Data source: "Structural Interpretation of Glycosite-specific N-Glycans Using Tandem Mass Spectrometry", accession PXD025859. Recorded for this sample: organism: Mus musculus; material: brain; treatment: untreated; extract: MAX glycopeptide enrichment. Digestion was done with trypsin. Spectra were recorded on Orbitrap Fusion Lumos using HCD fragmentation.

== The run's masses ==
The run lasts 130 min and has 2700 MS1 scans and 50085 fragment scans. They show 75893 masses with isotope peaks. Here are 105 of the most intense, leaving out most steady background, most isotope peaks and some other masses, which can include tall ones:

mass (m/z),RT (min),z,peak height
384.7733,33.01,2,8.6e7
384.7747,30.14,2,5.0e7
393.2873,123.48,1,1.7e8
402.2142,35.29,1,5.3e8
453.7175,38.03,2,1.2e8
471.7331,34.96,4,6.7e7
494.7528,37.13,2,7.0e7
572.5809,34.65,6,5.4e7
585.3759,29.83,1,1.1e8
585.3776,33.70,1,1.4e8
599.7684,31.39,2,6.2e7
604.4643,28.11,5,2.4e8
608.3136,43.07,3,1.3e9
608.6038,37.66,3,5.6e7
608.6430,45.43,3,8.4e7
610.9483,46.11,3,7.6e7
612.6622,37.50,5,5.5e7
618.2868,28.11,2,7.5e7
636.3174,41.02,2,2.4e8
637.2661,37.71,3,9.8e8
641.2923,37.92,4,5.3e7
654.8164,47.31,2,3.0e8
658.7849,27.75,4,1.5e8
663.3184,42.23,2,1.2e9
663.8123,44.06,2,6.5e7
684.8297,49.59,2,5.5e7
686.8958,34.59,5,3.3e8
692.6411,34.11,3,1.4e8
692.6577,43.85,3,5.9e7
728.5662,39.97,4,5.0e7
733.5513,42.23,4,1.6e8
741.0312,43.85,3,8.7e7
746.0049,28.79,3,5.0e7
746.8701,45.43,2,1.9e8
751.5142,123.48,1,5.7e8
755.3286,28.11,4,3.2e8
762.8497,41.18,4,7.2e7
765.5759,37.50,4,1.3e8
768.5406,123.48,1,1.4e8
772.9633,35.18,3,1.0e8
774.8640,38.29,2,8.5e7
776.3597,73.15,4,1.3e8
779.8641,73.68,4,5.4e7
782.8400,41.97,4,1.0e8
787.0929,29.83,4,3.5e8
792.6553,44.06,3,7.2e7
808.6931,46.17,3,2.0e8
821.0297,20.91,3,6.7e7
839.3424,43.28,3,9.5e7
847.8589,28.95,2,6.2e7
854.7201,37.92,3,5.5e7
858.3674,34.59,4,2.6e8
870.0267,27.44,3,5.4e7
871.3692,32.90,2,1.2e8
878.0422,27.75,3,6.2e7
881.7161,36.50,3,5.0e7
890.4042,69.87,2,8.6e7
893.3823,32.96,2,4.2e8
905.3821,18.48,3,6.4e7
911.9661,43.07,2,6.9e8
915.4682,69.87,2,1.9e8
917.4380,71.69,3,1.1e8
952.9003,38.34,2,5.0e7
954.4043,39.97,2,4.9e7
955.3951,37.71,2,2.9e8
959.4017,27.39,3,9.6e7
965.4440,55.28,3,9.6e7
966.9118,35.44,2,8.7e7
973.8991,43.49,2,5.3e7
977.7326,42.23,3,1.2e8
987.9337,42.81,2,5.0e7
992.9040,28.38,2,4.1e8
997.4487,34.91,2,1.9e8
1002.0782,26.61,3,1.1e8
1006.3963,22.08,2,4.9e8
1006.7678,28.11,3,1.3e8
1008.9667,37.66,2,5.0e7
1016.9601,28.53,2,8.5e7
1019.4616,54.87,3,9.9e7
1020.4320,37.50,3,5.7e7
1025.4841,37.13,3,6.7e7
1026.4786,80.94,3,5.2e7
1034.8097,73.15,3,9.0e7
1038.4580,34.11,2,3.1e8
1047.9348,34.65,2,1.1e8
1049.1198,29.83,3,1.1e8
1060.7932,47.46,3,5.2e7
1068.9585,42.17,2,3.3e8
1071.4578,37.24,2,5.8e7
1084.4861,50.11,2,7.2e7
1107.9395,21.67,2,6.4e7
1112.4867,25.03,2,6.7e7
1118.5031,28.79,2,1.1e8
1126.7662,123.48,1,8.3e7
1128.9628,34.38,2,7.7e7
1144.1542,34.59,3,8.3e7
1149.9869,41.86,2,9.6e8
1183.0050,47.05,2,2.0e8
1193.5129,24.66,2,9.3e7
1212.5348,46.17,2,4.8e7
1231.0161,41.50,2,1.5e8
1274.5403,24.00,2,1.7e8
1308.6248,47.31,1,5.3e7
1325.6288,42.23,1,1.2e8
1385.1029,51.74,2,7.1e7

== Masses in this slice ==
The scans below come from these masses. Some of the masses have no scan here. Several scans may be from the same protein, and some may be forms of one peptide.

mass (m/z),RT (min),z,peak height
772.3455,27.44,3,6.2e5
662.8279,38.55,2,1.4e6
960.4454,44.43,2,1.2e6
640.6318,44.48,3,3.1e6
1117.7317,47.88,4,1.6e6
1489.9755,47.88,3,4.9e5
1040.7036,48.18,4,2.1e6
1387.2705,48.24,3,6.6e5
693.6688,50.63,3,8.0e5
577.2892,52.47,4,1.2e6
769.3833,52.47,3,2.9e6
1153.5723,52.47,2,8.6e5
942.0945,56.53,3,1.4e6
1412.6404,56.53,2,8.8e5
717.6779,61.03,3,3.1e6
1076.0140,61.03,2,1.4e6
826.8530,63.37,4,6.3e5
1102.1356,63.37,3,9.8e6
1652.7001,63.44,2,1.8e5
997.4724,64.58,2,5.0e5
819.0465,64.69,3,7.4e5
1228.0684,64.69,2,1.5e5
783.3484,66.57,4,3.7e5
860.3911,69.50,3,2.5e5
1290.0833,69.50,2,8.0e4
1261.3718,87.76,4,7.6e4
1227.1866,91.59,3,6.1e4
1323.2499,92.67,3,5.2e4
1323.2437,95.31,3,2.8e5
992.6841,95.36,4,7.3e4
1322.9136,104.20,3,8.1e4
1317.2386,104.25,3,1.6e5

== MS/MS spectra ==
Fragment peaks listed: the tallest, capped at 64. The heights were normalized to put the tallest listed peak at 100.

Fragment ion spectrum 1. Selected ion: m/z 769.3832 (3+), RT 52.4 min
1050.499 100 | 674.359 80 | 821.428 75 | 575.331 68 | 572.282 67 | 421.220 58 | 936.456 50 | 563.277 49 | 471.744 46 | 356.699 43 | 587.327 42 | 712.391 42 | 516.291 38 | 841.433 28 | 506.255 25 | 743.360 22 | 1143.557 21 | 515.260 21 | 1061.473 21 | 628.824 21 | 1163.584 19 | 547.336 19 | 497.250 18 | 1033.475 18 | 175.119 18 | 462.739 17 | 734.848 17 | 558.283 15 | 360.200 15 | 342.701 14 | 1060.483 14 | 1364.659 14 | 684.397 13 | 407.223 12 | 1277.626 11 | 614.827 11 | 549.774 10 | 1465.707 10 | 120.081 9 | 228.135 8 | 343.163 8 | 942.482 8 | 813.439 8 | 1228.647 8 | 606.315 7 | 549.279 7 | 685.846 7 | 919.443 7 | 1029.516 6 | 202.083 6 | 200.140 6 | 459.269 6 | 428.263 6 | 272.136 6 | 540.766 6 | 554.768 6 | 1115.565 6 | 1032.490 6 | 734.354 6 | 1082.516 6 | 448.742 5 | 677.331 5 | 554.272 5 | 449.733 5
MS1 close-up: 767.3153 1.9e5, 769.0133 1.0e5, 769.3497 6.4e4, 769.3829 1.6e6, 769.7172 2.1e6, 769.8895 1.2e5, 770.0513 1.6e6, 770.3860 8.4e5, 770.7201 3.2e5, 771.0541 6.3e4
Proposed sequence: RLTGFHETSNINDFSAGVANR, secure
Peak assignments: F immonium 120.081, y1 175.119, int(NI-CO) 200.140, int(SN) 202.083, int(NI) 228.135, y2-NH3 272.136, int(IND) 343.163, b6++ 356.699, y3 360.200, b7++ 421.220, b4 428.263, y4 459.269, b8-H2O++ 462.739, b8++ 471.744, b9-H2O++ 506.255, b9++ 515.260, y5 516.291, a5 547.336, b10-H2O++ 563.277, b10++ 572.282, b5 575.331, y6 587.327, b11++ 628.824, y7 674.359, b12-NH3++ 677.331, a6 684.397, b12++ 685.846, b6 712.391, b13-H2O++ 734.354, b13-NH3++ 734.848, b13++ 743.360, a7 813.439, y8 821.428, b7 841.433, y9 936.456, b8 942.482, b9 1029.516, y10-H2O 1032.490, y10-NH3 1033.475, y10 1050.499, a10 1115.565, b10 1143.557, y11 1163.584, y12 1277.626, y13 1364.659, y14 1465.707

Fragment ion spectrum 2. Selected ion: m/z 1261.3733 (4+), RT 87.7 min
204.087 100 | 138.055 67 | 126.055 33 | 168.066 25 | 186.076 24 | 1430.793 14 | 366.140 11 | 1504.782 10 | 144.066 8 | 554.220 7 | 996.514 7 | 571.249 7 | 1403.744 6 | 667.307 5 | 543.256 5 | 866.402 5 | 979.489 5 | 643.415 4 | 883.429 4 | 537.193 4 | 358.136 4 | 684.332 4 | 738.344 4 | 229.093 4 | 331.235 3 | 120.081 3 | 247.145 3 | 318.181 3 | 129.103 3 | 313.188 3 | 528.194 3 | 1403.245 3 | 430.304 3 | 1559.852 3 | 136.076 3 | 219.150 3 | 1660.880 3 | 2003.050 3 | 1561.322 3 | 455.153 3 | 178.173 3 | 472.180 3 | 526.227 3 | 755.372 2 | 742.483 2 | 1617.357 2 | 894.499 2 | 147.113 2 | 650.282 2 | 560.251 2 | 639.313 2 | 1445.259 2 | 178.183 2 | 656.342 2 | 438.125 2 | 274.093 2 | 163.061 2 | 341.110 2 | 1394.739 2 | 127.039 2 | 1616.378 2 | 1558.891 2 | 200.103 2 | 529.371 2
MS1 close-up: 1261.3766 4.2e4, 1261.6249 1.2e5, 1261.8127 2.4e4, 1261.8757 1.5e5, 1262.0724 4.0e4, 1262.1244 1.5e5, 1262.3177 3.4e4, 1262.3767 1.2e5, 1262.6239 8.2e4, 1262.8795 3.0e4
Proposed sequence: not identified

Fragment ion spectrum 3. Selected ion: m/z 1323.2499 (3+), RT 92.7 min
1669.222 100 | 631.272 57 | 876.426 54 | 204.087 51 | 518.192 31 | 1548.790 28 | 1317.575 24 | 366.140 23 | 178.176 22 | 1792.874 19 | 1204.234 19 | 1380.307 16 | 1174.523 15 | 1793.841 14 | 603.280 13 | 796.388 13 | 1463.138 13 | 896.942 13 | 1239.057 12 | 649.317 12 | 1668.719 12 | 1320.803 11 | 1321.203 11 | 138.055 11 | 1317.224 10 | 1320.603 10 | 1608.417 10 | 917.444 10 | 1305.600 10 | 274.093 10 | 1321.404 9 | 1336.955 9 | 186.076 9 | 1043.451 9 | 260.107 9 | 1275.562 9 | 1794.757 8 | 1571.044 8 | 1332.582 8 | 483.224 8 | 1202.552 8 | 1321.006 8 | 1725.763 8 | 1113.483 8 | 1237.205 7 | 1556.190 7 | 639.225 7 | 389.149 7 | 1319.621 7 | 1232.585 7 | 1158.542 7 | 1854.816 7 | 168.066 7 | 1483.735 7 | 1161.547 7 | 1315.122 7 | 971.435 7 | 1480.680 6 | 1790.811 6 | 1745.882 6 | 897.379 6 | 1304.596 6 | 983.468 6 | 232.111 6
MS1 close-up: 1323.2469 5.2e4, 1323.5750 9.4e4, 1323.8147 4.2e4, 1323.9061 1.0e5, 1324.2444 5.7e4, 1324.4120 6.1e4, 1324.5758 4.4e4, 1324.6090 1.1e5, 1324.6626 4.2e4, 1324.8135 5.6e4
Proposed sequence: C[+57.0215]VEELPEWNFDGSSTFQSEGSN[+0.9840]SDMYLHPVAMFR, uncertain
Peak assignments: a2 232.111, b2 260.107, b3 389.149, b4 518.192, a5 603.280, b5 631.272, y17++ 971.435, b8 1043.451, precursor-H2O+++ 1317.224, precursor-NH3+++ 1317.575, y24++ 1332.582, y26++ 1463.138, y27++ 1556.190, y14 1668.719, y29++ 1669.222, y15 1725.763, y16 1854.816

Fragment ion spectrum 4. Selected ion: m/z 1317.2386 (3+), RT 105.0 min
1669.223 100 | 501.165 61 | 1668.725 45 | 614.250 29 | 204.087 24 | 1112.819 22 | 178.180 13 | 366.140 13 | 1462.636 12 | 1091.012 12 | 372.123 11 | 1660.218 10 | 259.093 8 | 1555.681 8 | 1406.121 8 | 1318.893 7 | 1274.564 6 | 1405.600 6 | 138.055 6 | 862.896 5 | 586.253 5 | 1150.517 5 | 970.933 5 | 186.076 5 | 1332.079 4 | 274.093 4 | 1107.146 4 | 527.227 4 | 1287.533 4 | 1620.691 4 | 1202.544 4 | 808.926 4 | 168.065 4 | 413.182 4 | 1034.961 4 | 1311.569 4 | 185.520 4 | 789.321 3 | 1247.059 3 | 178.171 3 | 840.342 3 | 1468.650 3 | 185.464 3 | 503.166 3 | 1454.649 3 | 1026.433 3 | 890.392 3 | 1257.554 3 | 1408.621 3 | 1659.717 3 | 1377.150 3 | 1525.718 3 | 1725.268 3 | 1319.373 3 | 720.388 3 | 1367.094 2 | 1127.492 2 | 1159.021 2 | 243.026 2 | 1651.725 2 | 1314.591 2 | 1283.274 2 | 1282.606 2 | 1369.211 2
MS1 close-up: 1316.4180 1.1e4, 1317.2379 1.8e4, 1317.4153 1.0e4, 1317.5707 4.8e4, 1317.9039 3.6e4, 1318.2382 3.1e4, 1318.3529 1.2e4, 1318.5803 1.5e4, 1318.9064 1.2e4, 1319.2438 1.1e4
Proposed sequence: C[+39.9949]VEELPEWNFDGSSTFQSEGSNSDMYLHPVAMFR, uncertain
Peak assignments: int(EE) 259.093, b3 372.123, int(PEW) 413.182, b4 501.165, int(PEWN) 527.227, a5 586.253, b5 614.250, y6 720.388, int(PEWNFD) 789.321, b7 840.342, y15++ 862.896, y17++ 970.933, b8 1026.433, y18++ 1034.961, y20-NH3++ 1150.517, y20++ 1159.021, y21++ 1202.544, y23++ 1274.564, b10 1287.533, precursor-NH3+++ 1311.569, y24++ 1332.079, y25++ 1405.600, y26++ 1462.636, y27++ 1555.681, y29-H2O++ 1659.717, y29-NH3++ 1660.218, y29++ 1668.725, y29++ isotope 1669.223, y30++ 1725.268

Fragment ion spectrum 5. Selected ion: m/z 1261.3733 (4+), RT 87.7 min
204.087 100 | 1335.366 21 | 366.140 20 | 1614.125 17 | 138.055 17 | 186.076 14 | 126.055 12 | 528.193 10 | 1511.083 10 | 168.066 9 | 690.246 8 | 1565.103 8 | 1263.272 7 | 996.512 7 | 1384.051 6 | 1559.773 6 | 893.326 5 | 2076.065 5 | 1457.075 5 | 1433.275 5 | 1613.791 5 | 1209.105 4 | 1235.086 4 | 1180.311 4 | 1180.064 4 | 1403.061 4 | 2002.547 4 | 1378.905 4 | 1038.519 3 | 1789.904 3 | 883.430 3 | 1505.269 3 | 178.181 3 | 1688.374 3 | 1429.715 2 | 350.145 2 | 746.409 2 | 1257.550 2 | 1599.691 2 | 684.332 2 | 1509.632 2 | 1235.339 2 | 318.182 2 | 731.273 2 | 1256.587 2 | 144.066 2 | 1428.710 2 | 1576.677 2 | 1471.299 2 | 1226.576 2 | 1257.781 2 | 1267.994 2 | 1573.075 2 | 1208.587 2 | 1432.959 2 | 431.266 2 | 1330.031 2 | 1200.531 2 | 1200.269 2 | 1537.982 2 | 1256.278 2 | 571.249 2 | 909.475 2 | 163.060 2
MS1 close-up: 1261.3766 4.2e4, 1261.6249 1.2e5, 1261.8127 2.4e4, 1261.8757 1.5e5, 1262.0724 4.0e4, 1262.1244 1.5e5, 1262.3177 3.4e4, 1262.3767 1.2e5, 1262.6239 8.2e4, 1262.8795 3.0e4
Proposed sequence: no reliable match

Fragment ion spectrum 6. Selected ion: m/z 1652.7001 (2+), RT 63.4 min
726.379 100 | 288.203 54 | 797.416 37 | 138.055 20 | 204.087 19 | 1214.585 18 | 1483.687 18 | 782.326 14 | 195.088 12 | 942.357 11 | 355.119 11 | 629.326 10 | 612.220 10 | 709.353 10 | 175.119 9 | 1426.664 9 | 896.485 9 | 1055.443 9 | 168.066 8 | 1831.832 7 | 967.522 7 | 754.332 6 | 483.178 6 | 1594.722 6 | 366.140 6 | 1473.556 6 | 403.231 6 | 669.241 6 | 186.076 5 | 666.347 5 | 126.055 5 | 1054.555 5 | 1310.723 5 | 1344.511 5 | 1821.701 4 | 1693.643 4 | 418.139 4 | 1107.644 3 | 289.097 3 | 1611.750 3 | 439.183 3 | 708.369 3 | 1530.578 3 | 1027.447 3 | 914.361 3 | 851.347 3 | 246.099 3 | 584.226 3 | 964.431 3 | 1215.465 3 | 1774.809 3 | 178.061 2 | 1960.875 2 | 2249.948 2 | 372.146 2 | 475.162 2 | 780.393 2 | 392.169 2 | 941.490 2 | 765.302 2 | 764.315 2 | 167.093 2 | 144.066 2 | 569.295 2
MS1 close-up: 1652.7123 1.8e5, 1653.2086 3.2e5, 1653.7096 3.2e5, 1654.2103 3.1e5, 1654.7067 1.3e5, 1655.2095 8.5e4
Proposed sequence: GHC[+57.0215]QEGLC[+57.0215]IC[+57.0215]EEGYQGPDC[+57.0215]SAVAPPEDLR, secure
Peak assignments: a2 167.093, y1 175.119, b2 195.088, y2 288.203, int(C[+57.0215]Q) 289.097, b3 355.119, y3 403.231, int(C[+57.0215]QE) 418.139, int(PPED) 439.183, int(C[+57.0215]QEG) 475.162, b4 483.178, a5 584.226, b5 612.220, y5 629.326, b6 669.241, y6-H2O 708.369, y6-NH3 709.353, y6 726.379, a7 754.332, b7-H2O 764.315, b7-NH3 765.302, y7-NH3 780.393, b7 782.326, y7 797.416, y8 896.485, a8 914.361, b8 942.357, y9 967.522, a9 1027.447, y10 1054.555, b9 1055.443, y11 1214.585, b10 1215.465, b11 1344.511, y13 1426.664, b12 1473.556, y14 1483.687, b13 1530.578, y15-NH3 1594.722, y15 1611.750, b14 1693.643, y16 1774.809, b15 1821.701, y17 1831.832, y18 1960.875, y20 2249.948

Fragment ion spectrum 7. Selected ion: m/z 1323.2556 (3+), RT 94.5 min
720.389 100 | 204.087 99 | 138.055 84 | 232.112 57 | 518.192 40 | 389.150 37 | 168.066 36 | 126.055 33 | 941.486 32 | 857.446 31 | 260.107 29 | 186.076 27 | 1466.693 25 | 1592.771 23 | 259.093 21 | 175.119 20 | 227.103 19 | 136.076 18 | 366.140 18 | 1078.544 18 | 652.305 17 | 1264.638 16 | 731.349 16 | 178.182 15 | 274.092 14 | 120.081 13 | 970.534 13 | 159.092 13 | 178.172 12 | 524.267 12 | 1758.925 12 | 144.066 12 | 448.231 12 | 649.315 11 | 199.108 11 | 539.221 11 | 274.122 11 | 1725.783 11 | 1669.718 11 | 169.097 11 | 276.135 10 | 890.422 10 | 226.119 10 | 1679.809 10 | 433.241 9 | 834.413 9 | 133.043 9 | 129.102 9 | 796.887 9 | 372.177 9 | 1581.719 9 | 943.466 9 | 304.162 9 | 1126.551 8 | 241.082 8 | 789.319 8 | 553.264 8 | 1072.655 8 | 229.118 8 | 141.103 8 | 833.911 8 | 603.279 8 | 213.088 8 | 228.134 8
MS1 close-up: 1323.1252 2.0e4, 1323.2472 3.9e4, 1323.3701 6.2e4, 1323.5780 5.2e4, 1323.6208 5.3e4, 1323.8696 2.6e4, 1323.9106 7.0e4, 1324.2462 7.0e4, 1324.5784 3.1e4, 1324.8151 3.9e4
Proposed sequence: C[+57.0215]VEELPEWNFDGSSTFQSEGSNSDMYLHPVAMFR at M+1, favoured; or C[+57.0215]VEELPEWNFDGSSTFQSEGSNSNMYLHPVAMFR at M+2, outside chance
More than one sequence is compatible with the scan.
Peak assignments (top candidate): F immonium 120.081, a1 133.043, Y immonium 136.076, W immonium 159.092, y1 175.119, a2 232.112, b2 260.107, int(EEL) 372.177, b3 389.150, b4 518.192, y4 524.267, y6 720.389, int(PEWNFD) 789.319, y7 857.446, y8 970.534, y10 1264.638, y12 1466.693

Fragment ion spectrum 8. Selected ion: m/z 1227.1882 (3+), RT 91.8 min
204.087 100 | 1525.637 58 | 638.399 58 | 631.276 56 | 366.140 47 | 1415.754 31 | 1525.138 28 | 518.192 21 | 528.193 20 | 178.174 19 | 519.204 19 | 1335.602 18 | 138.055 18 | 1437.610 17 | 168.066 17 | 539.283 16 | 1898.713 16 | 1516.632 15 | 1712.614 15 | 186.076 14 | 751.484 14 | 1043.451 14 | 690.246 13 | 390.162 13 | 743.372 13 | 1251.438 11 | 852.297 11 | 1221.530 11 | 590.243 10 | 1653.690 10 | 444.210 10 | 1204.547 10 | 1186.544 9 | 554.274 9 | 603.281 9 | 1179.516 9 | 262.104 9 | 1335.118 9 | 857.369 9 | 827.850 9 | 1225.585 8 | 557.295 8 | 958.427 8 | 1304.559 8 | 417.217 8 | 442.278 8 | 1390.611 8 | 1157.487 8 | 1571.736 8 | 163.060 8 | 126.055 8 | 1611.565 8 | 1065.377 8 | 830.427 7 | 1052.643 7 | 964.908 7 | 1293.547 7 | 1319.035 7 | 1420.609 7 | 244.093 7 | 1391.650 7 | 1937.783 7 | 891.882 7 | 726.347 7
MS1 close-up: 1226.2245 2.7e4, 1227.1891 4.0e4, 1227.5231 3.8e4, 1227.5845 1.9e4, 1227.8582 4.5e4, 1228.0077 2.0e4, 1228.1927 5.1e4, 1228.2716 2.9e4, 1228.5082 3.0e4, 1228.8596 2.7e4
Proposed sequence: C[+57.0215]VEELPEWNFDGSSTFQSEGSNSDM[+15.9949]YLHPVAM, probable
Peak assignments: y4 417.217, b4 518.192, y5 554.274, a5 603.281, b5 631.276, y7 830.427, b7 857.369, y17++ 964.908, b8 1043.451, b9 1157.487, y10 1179.516, y11 1293.547, b10 1304.559, y24++ 1319.035, y13 1437.610, y27-NH3++ 1516.632, y27++ 1525.138, y27++ isotope 1525.637, y15 1653.690

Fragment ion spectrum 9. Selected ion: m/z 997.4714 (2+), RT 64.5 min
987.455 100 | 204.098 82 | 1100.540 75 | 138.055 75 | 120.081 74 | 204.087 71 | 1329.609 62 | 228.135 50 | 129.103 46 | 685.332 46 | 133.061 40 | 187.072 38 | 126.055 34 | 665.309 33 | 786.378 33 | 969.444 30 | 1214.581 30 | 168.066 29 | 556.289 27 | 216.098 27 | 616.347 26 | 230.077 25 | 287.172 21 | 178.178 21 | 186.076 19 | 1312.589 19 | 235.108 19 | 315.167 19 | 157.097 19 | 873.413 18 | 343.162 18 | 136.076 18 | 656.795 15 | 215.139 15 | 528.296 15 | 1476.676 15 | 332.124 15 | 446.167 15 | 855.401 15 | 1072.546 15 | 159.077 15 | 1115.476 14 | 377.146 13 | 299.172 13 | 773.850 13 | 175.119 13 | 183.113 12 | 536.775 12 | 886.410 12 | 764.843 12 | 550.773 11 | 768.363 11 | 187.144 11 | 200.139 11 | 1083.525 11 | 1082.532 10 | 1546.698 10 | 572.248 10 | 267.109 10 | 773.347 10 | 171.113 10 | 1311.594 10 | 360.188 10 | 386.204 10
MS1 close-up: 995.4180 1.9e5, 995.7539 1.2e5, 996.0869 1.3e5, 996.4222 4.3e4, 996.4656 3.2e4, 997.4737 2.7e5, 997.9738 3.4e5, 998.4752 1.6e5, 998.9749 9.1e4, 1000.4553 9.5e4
Proposed sequence: LTGFHETSNINDFSAGVAN, secure
Peak assignments: F immonium 120.081, int(GV-CO) 129.103, y1 133.061, int(GV) 157.097, int(TG) 159.077, int(VA) 171.113, y2-NH3 187.072, a2 187.144, int(NI-CO) 200.139, y2 204.098, b2 215.139, int(SAG) 216.098, int(NI) 228.135, int(ND) 230.077, int(FS) 235.108, int(HE) 267.109, int(AGVA) 299.172, int(SNI) 315.167, y4-NH3 343.162, y4 360.188, int(NDF) 377.146, a5 528.296, b10++ 550.773, b5 556.289, b12-NH3++ 656.795, b12++ 665.309, b6 685.332, b7-H2O 768.363, b14-H2O++ 773.347, b14-NH3++ 773.850, b7 786.378, b8-H2O 855.401, b8 873.413, b9-H2O 969.444, b9 987.455, a10 1072.546, b10-H2O 1082.532, b10 1100.540, b11 1214.581, b12-H2O 1311.594, b12-NH3 1312.589, b12 1329.609, b13 1476.676

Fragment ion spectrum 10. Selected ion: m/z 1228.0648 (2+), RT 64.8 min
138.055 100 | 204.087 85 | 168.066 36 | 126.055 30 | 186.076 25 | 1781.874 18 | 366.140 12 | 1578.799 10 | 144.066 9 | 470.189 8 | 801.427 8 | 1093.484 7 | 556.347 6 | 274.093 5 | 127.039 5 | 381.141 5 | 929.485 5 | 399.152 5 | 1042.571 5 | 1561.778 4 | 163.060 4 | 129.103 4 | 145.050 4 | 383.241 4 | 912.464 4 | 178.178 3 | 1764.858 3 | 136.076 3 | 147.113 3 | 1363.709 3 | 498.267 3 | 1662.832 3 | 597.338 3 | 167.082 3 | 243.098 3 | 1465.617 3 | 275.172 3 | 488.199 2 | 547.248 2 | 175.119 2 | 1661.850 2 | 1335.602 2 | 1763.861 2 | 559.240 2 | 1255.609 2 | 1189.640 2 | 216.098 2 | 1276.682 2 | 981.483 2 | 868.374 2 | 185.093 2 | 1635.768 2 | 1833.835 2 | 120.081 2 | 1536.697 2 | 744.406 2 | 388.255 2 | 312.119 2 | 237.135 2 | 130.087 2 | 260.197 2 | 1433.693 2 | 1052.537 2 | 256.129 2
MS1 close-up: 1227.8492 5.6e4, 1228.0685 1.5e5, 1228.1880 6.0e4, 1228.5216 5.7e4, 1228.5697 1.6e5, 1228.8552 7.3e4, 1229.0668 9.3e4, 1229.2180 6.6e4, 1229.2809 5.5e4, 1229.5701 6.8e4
Proposed sequence: TNSSFIQGFVDHVK plus an N-glycan near 876 Da; its composition is open, probable
Peak assignments: F immonium 120.081, y1-H2O 129.103, y1-NH3 130.087, HexNAc fragment oxonium 138.055, HexNAc fragment oxonium 144.066, y1 147.113, HexNAc-2H2O oxonium 168.066, HexNAc-H2O oxonium 186.076, HexNAc oxonium 204.087, b2 216.098, int(HV) 237.135, HexHexNAc oxonium 366.140, y3 383.241, y4 498.267, y5 597.338, y6 744.406, y7 801.427, y8-NH3 912.464, y8 929.485, y9 1042.571, y10 1189.640, y11 1276.682, y12 1363.709, Y0 1578.799, Y1 1781.874

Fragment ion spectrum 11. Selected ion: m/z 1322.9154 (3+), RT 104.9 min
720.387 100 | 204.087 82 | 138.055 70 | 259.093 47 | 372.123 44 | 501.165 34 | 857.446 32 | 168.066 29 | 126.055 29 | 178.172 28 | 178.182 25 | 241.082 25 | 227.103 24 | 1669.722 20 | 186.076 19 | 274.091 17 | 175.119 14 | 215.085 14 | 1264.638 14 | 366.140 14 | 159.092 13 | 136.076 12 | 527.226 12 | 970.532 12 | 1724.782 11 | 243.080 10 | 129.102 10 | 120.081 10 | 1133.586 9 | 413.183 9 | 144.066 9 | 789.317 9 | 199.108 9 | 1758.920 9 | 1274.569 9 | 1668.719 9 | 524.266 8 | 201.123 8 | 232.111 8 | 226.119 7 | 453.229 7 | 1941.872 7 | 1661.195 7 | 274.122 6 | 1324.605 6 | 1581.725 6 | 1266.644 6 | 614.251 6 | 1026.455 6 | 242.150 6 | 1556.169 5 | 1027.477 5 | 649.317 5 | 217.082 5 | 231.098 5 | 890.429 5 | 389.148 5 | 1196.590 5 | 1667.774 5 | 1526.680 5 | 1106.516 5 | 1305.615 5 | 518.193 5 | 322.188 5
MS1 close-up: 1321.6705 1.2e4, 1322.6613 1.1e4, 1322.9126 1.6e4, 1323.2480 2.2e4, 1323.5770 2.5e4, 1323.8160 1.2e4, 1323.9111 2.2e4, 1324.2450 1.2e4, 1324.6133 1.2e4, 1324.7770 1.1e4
Compared with scan 8, the neutral mass is about 287.18 Da heavier. Shared peaks include that scan's b4. Shifted by that mass, divided by the ion's charge: that scan's y13 to 1724.782 (y15 here), y27++ to 1668.719 (y29++ here).
Proposed sequence: C[+57.0215]VEELPEWNFDGSSTFQSEGSNSDMYLHPVAMFR, probable
Peak assignments: F immonium 120.081, Y immonium 136.076, W immonium 159.092, y1 175.119, a2 232.111, y2 322.188, b3 389.148, int(PEW) 413.183, y3 453.229, b4 518.193, y4 524.266, int(PEWN) 527.226, y6 720.387, int(PEWNFD) 789.317, y7 857.446, y8 970.532, y18-NH3++ 1026.455, y9 1133.586, y10 1264.638, y23++ 1274.569, y14 1667.774, y29++ 1668.719, y15 1724.782

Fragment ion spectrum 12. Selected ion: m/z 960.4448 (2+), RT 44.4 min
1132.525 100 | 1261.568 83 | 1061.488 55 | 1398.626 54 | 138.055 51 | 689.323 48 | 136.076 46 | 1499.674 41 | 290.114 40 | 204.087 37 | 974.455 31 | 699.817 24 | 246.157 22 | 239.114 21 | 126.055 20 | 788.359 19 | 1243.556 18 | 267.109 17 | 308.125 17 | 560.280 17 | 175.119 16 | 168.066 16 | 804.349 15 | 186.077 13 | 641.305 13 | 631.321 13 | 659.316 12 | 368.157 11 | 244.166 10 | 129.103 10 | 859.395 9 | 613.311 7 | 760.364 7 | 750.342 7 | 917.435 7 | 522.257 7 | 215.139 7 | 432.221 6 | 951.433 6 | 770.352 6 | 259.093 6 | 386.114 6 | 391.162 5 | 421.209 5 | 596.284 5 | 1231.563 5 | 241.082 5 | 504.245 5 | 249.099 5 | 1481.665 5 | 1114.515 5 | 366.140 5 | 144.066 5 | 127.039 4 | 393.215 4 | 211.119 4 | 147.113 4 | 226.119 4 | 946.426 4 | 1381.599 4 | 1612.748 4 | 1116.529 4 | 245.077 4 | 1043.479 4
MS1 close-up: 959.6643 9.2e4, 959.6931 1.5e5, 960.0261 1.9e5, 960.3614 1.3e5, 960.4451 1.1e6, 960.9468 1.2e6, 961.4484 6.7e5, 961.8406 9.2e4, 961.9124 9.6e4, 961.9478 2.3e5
Proposed sequence: GSYLTHEASGLDEQGEAR, secure
Peak assignments: Y immonium 136.076, y1 175.119, int(TH-CO) 211.119, int(LT) 215.139, int(TH) 239.114, int(DE) 245.077, y2 246.157, int(HE-H2O) 249.099, int(HE) 267.109, b3-H2O 290.114, b3 308.125, int(THE) 368.157, a4 393.215, b4 421.209, y4 432.221, b5-H2O 504.245, b5 522.257, y5 560.280, a6 631.321, b6-H2O 641.305, b6 659.316, y6 689.323, y13++ 699.817, y14++ 750.342, a7 760.364, b7-H2O 770.352, b7 788.359, y7 804.349, b8 859.395, y8 917.435, b9 946.426, precursor-H2O++ 951.433, y9 974.455, y10-H2O 1043.479, y10 1061.488, y11-H2O 1114.515, b11 1116.529, y11 1132.525, b12 1231.563, y12-H2O 1243.556, y12 1261.568, y13-NH3 1381.599, y13 1398.626, y14-H2O 1481.665, y14 1499.674, y15 1612.748

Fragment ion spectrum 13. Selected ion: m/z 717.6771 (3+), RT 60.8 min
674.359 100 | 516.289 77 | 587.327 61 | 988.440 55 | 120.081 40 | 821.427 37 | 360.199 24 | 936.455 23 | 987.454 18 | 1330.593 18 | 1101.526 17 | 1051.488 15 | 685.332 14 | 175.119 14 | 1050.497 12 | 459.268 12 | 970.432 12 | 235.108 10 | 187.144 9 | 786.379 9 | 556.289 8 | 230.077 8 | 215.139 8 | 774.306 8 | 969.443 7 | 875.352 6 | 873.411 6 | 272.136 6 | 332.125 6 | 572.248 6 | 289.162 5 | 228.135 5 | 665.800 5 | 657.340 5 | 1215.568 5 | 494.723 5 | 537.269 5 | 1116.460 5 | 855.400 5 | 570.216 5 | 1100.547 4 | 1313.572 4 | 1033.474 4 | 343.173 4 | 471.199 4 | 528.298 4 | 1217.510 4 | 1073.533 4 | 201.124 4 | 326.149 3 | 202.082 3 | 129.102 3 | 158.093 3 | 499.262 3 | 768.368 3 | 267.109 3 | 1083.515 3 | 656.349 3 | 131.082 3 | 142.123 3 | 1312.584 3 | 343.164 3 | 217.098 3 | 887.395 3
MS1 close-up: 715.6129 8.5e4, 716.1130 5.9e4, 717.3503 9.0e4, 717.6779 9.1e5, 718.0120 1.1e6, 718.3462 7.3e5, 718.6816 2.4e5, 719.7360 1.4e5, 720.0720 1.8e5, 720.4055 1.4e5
Relative to scan 1, the neutral mass is about 155.12 Da lighter. Recurring here: that scan's y3, y4, y5, y6, y7, y8, y9 and y10. Shifted by that mass, divided by the ion's charge: scan 1's b10 to 988.440 (b9 here), b10++ to 494.723 (b9++ here), b13++ to 665.800 (b12++ here).
Proposed sequence: LTGFHETSN[+0.9840]INDFSAGVANR, probable; or LTGFHETSNIN[+0.9840]DFSAGVANR, outside chance
Localization is not certain.
Peak assignments (top candidate): F immonium 120.081, y1-NH3 158.093, y1 175.119, a2 187.144, int(ND-CO) 202.082, b2 215.139, int(FS-H2O) 217.098, int(IN) 228.135, int(ND) 230.077, int(FS) 235.108, int(HE) 267.109, y2-NH3 272.136, y2 289.162, int(N[+0.9840]IN) 343.164, b6++ 343.173, y3 360.199, y4 459.268, int(GFHE) 471.199, b9++ 494.723, y5-NH3 499.262, y5 516.289, b5 556.289, y6 587.327, y7-H2O 656.349, a6 657.340, b12++ 665.800, y7 674.359, b6 685.332, b7-H2O 768.368, b7 786.379, y8 821.427, b8-H2O 855.400, b8 873.411, y9 936.455, b9-H2O 970.432, b9 988.440, y10-NH3 1033.474, y10 1050.497, a10 1073.533, b10-H2O 1083.515, b10 1101.526, b11 1215.568, b12-H2O 1312.584, b12-NH3 1313.572, b12 1330.593

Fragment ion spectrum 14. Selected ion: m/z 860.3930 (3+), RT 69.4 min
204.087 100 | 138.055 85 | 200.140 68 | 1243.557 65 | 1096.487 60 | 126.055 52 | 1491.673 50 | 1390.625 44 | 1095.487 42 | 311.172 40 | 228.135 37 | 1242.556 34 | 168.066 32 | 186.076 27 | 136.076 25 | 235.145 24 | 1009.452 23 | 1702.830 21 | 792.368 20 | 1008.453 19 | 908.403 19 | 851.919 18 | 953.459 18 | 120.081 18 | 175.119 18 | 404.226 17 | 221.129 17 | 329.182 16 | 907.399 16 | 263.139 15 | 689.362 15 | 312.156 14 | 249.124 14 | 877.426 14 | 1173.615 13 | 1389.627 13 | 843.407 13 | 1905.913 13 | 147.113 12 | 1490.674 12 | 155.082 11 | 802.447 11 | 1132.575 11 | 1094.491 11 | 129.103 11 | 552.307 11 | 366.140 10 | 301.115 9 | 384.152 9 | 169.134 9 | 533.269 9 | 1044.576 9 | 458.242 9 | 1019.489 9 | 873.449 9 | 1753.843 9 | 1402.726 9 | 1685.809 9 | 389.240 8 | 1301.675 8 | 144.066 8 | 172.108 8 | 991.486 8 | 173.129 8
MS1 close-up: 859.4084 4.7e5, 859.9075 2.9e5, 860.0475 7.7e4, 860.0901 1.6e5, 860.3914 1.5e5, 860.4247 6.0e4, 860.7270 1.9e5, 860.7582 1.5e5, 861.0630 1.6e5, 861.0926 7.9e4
Proposed sequence: DNATQEEILHYLEK with an N-glycan of about 876 Da, composition not settled, probable
Peak assignments: y1-H2O 129.103, Y immonium 136.076, HexNAc fragment oxonium 138.055, HexNAc fragment oxonium 144.066, y1 147.113, HexNAc-2H2O oxonium 168.066, HexNAc-H2O oxonium 186.076, HexNAc oxonium 204.087, b3 301.115, HexHexNAc oxonium 366.140, b4-H2O 384.152, y3 389.240, y4 552.307, y5 689.362, y6 802.447, Y0++ 851.919, Y1++ 953.459, y8 1044.576, y9 1173.615, y10 1301.675, y11 1402.726, Y0 1702.830, Y1 1905.913

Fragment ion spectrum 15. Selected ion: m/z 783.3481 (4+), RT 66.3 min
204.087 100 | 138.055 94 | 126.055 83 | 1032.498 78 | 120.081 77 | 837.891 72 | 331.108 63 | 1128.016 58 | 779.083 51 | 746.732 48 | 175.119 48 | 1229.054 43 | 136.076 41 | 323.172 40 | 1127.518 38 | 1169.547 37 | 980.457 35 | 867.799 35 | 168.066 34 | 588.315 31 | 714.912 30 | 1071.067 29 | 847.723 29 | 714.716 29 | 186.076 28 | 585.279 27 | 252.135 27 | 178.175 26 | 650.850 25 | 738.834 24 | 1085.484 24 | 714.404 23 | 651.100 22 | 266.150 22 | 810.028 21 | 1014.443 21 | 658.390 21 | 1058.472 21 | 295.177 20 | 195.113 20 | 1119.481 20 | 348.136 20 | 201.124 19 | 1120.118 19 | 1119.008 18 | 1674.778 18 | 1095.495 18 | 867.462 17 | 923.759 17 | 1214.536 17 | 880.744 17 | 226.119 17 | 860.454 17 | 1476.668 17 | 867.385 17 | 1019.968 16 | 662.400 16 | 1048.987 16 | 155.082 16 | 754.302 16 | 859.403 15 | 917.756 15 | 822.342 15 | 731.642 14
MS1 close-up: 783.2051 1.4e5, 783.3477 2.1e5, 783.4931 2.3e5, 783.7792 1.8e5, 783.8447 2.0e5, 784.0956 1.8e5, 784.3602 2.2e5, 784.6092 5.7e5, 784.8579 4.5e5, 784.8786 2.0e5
Proposed sequence: TNSSFIQGFVDHVKEDC[+57.0215]DR with an N-glycan of about 876 Da, composition not settled, probable
Peak assignments: F immonium 120.081, HexNAc fragment oxonium 138.055, HexNAc-2H2O oxonium 168.066, y1 175.119, HexNAc-H2O oxonium 186.076, HexNAc oxonium 204.087, y12++ 738.834, y6 822.342, y14++ 859.403, y17++ 1019.968, y8 1058.472, Y0++ 1127.518, Y0++ isotope 1128.016, Y1++ 1229.054, y12 1476.668

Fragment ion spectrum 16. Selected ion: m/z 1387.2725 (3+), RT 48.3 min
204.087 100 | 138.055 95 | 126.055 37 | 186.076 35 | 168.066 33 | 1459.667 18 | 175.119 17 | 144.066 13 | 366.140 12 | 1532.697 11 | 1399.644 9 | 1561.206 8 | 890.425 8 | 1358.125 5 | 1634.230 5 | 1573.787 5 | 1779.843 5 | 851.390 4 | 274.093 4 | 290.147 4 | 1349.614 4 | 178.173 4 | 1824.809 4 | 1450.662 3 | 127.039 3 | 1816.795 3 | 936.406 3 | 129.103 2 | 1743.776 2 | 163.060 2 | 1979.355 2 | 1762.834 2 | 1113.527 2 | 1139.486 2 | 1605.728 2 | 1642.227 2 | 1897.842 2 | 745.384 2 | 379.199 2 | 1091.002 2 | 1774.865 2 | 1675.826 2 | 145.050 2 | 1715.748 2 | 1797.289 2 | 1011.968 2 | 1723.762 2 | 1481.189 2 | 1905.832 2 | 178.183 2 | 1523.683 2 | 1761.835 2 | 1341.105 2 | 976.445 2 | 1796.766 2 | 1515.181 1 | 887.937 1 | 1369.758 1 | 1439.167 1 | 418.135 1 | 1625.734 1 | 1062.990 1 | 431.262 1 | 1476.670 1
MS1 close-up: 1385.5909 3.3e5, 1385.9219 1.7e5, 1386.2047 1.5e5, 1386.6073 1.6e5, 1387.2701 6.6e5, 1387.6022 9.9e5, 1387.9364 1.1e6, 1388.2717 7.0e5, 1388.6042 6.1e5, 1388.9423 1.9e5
Proposed sequence: IGSYNGTAGDSLSYHQGRPFSTEDR with an N-glycan of about 1445 Da, composition not settled, probable
Peak assignments: HexNAc fragment oxonium 138.055, HexNAc fragment oxonium 144.066, HexNAc-2H2O oxonium 168.066, y1 175.119, HexNAc-H2O oxonium 186.076, HexNAc oxonium 204.087, y2 290.147, HexHexNAc oxonium 366.140, y7 851.390, y15++ 890.425, b10 936.406, y17++ 976.445, y18++ 1011.968, y20++ 1091.002, Y0++ 1358.125, Y1++ 1459.667, b15 1523.683, Y1+Fuc++ 1532.697, Y2++ 1561.206, Y2+Fuc++ 1634.230, Y3++ 1642.227, y15-H2O 1761.835, y15-H2O isotope 1762.834, y15 1779.843

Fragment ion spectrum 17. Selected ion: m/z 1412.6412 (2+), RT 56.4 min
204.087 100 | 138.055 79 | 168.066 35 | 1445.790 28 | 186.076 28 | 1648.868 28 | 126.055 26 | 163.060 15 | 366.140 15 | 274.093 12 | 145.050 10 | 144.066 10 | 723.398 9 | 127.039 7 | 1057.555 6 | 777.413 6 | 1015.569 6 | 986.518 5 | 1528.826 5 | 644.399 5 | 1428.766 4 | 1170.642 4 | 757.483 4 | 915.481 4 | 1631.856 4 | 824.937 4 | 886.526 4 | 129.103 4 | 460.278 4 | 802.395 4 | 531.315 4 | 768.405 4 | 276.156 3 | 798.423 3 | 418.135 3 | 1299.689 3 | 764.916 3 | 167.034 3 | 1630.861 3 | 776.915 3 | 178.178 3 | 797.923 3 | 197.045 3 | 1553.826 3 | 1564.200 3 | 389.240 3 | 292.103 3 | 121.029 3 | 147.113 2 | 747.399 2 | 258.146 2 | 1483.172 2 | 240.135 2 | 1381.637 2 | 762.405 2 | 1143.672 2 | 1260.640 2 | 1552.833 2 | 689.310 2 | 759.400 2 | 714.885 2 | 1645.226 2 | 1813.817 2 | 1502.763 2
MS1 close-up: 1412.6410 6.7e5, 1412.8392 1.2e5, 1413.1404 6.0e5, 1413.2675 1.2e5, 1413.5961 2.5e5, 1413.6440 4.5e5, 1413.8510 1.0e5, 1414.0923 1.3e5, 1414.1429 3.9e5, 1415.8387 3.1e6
Proposed sequence: NSTKEEILAALEK, glycosylated (about 1378 Da of glycan, composition uncertain), probable
Peak assignments: y1-H2O 129.103, HexNAc fragment oxonium 138.055, HexNAc fragment oxonium 144.066, y1 147.113, HexNAc-2H2O oxonium 168.066, HexNAc-H2O oxonium 186.076, HexNAc oxonium 204.087, y2-H2O 258.146, y2 276.156, HexHexNAc oxonium 366.140, y3 389.240, y4 460.278, y5 531.315, y6 644.399, b6 689.310, Y0++ 723.398, y7 757.483, b7 802.395, Y1++ 824.937, y8 886.526, b8 915.481, b9 986.518, y9 1015.569, b10 1057.555, y10 1143.672, b11 1170.642, b12 1299.689, Y0 1445.790, Y1 1648.868

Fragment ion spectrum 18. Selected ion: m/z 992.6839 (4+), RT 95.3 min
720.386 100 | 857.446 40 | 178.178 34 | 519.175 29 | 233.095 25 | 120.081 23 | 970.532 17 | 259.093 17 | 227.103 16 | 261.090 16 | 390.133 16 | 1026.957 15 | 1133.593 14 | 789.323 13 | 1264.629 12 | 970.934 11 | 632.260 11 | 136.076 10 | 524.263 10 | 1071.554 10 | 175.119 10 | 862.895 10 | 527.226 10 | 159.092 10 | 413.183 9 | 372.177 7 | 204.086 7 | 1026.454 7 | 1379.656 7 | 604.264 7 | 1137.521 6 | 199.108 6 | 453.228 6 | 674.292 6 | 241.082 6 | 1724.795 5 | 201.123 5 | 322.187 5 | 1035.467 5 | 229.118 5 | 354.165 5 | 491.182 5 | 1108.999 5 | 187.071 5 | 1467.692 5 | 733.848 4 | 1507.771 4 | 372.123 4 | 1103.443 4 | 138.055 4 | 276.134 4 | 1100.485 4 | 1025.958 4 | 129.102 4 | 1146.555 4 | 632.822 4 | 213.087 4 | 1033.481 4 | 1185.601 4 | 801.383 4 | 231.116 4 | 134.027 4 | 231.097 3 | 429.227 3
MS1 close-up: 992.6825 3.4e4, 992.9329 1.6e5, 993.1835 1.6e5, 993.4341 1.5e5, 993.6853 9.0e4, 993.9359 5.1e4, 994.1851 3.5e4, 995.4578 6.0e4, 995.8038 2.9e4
Proposed sequence: unknown

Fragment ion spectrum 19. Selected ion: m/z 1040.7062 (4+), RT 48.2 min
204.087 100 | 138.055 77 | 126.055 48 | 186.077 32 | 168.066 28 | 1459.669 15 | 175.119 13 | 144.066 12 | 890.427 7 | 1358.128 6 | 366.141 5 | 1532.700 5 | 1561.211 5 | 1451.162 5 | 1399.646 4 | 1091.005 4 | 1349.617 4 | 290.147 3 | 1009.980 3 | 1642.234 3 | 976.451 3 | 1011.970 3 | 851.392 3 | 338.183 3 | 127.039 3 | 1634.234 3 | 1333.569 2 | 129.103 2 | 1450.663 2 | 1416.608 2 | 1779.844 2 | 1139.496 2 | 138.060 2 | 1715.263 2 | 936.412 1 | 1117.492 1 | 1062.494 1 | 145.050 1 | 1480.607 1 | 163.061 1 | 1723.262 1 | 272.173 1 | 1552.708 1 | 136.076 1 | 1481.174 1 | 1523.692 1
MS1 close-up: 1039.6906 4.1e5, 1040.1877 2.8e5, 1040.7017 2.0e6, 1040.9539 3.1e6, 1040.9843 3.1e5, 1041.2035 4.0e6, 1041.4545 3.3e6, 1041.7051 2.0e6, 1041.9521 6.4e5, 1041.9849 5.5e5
Proposed sequence: IGSYNGTAGDSLSYHQGRPFSTEDR with an N-glycan of about 1445 Da, composition not settled, probable
Peak assignments: Y immonium 136.076, HexNAc fragment oxonium 138.055, HexNAc fragment oxonium 144.066, HexNAc-2H2O oxonium 168.066, y1 175.119, HexNAc-H2O oxonium 186.077, HexNAc oxonium 204.087, y2 290.147, HexHexNAc oxonium 366.141, y7 851.392, y15++ 890.427, b10 936.412, y17++ 976.451, y18++ 1011.970, y19++ 1062.494, y20++ 1091.005, Y0++ 1358.128, Y1++ 1459.669, b15 1523.692, Y1+Fuc++ 1532.700, Y2++ 1561.211, Y2+Fuc++ 1634.234, Y3++ 1642.234, Y4++ 1723.262, y15 1779.844

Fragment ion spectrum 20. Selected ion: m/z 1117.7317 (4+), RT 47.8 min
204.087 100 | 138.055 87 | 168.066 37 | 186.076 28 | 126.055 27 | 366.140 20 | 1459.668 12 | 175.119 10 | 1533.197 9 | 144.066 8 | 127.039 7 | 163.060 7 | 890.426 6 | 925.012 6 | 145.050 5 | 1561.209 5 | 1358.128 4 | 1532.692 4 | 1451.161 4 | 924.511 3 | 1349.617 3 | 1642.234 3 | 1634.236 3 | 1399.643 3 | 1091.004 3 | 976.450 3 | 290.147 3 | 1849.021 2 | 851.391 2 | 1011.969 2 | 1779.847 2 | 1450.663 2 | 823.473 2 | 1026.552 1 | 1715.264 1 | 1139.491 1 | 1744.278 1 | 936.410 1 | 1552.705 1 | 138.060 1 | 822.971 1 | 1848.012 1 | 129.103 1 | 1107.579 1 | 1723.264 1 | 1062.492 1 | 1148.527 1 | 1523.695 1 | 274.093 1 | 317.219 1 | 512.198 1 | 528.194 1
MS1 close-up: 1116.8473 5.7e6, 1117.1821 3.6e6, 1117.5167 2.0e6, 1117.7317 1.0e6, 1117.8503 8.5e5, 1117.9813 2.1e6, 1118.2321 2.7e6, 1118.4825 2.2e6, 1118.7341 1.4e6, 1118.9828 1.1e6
Proposed sequence: IGSYNGTAGDSLSYHQGRPFSTEDR with an N-glycan of about 1753 Da, composition not settled, probable
Peak assignments: HexNAc fragment oxonium 138.055, HexNAc fragment oxonium 144.066, HexNAc-2H2O oxonium 168.066, y1 175.119, HexNAc-H2O oxonium 186.076, HexNAc oxonium 204.087, y2 290.147, HexHexNAc oxonium 366.140, HexHexNAcFuc oxonium 512.198, Hex2HexNAc oxonium 528.194, y7 851.391, y15++ 890.426, b10 936.410, y17++ 976.450, y18++ 1011.969, y19++ 1062.492, y20++ 1091.004, Y0++ 1358.128, Y1++ 1459.668, Y1+Fuc++ 1532.692, Y1+Fuc++ isotope 1533.197, Y2++ 1561.209, Y2+Fuc++ 1634.236, Y3++ 1642.234, Y4++ 1723.264, y15 1779.847

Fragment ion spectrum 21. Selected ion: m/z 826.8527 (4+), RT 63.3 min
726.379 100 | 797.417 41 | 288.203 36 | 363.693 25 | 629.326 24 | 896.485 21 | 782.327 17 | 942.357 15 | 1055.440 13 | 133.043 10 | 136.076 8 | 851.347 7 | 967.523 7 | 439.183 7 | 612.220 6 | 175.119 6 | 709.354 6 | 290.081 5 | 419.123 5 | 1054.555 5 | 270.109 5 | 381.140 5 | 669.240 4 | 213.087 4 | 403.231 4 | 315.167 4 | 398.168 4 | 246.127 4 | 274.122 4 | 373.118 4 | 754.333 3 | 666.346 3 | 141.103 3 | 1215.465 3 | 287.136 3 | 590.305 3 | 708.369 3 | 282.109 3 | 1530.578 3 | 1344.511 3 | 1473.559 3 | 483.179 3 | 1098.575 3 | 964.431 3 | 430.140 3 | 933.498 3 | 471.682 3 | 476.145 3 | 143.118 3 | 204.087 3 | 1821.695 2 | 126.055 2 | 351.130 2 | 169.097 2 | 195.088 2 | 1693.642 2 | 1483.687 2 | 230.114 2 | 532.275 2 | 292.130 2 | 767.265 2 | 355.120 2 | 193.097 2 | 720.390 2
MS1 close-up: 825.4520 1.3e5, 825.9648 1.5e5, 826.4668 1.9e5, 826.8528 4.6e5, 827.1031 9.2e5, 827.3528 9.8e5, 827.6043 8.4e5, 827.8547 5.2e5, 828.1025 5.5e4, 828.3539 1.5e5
The same neutral mass as scan 6, in a different charge state and at about the same time. Recurring here: that scan's y3, y5, y6, y7, y8, y9, y10 and y14.
Proposed sequence: GHC[+57.0215]QEGLC[+57.0215]IC[+57.0215]EEGYQGPDC[+57.0215]SAVAPPEDLR, secure
Peak assignments: C(cam) immonium 133.043, Y immonium 136.076, int(AP-CO) 141.103, int(AP) 169.097, y1 175.119, b2 195.088, int(PD) 213.087, int(LC[+57.0215]-CO) 246.127, int(GPD) 270.109, int(LC[+57.0215]) 274.122, y2 288.203, int(C[+57.0215]E) 290.081, int(YQ) 292.130, y5++ 315.167, b3 355.120, y6++ 363.693, int(PDC[+57.0215]) 373.118, int(QGPD) 398.168, y3 403.231, int(C[+57.0215]EE) 419.123, int(GPDC[+57.0215]) 430.140, int(PPED) 439.183, b8++ 471.682, int(C[+57.0215]EEG) 476.145, b4 483.179, y4 532.275, b5 612.220, y5 629.326, b6 669.240, y6-H2O 708.369, y6-NH3 709.354, y6 726.379, a7 754.333, b7 782.327, y7 797.417, y8 896.485, b8 942.357, y9 967.523, y10 1054.555, b9 1055.440, b10 1215.465, b11 1344.511, b12 1473.559, y14 1483.687, b13 1530.578, b14 1693.642, b15 1821.695

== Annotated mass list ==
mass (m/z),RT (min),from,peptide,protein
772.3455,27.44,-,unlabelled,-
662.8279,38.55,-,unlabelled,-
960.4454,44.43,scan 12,GSYLTHEASGLDEQGEAR,Cadm4
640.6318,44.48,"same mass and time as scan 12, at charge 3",GSYLTHEASGLDEQGEAR,Cadm4
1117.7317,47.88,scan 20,IGSYNGTAGDSLSYHQGRPFSTEDR carrying about 1753 Da of N-glycan of unsettled composition,Tnr
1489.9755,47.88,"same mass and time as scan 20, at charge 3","IGSYNGTAGDSLSYHQGRPFSTEDR with an N-glycan of about 1753 Da, composition not settled",Tnr
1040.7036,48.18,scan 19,"IGSYNGTAGDSLSYHQGRPFSTEDR with an N-glycan of about 1445 Da, composition not settled",Tnr
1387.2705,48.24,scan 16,IGSYNGTAGDSLSYHQGRPFSTEDR carrying about 1445 Da of N-glycan of unsettled composition,Tnr
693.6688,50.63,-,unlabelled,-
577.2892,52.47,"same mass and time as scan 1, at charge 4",RLTGFHETSNINDFSAGVANR,Glul
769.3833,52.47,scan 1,RLTGFHETSNINDFSAGVANR,Glul
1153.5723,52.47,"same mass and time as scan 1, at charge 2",RLTGFHETSNINDFSAGVANR,Glul
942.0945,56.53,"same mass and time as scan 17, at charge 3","NSTKEEILAALEK with an N-glycan of about 1378 Da, composition not settled",Psap
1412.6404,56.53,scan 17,NSTKEEILAALEK plus an N-glycan near 1378 Da; its composition is open,Psap
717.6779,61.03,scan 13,LTGFHETSN[+0.9840]INDFSAGVANR (site uncertain),Glul
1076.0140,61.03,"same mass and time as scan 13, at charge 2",LTGFHETSN[+0.9840]INDFSAGVANR (site uncertain),Glul
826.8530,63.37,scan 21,GHC[+57.0215]QEGLC[+57.0215]IC[+57.0215]EEGYQGPDC[+57.0215]SAVAPPEDLR,Tnr
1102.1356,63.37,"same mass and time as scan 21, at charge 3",GHC[+57.0215]QEGLC[+57.0215]IC[+57.0215]EEGYQGPDC[+57.0215]SAVAPPEDLR,Tnr
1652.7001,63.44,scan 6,GHC[+57.0215]QEGLC[+57.0215]IC[+57.0215]EEGYQGPDC[+57.0215]SAVAPPEDLR,Tnr
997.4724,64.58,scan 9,LTGFHETSNINDFSAGVAN,Glul
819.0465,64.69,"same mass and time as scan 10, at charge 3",TNSSFIQGFVDHVK carrying about 876 Da of N-glycan of unsettled composition,Psap
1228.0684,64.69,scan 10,"TNSSFIQGFVDHVK with an N-glycan of about 876 Da, composition not settled",Psap
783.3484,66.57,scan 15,"TNSSFIQGFVDHVKEDC[+57.0215]DR, glycosylated (about 876 Da of glycan, composition uncertain)",Psap
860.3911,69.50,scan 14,DNATQEEILHYLEK carrying about 876 Da of N-glycan of unsettled composition,Psap
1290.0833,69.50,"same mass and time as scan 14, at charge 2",DNATQEEILHYLEK plus an N-glycan near 876 Da; its composition is open,Psap
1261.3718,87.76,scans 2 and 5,unlabelled,-
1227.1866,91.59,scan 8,C[+57.0215]VEELPEWNFDGSSTFQSEGSNSDM[+15.9949]YLHPVAM,Glul
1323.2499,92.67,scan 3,C[+57.0215]VEELPEWNFDGSSTFQSEGSN[+0.9840]SDMYLHPVAMFR (uncertain),"Glul, if the peptide is right"
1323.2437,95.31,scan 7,C[+57.0215]VEELPEWNFDGSSTFQSEGSNSDMYLHPVAMFR at M+1 (uncertain),"Glul, if the peptide is right"
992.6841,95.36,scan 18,unlabelled,-
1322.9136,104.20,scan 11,C[+57.0215]VEELPEWNFDGSSTFQSEGSNSDMYLHPVAMFR,Glul
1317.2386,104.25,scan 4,C[+39.9949]VEELPEWNFDGSSTFQSEGSNSDMYLHPVAMFR (only a guess),"Glul, if the peptide is right"

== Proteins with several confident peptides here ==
- Scans 1, 8, 9, 11 and 13: 5 peptides of Glutamine synthetase (Glul, P15105). These scans cover residues 53-86 and 299-319 of its 373 residues. Scans 3, 4 and 7 may belong here too.
- Scans 6, 16, 19, 20 and 21: 2 peptides of Tenascin-R (Tnr, Q8BYI9). These scans cover residues 305-333 and 1257-1281 of its 1358 residues.
- Scans 10, 14, 15 and 17: 4 peptides of Prosaposin (Psap, Q61207). These scans cover residues 79-92, 213-231 and 459-471 of its 557 residues.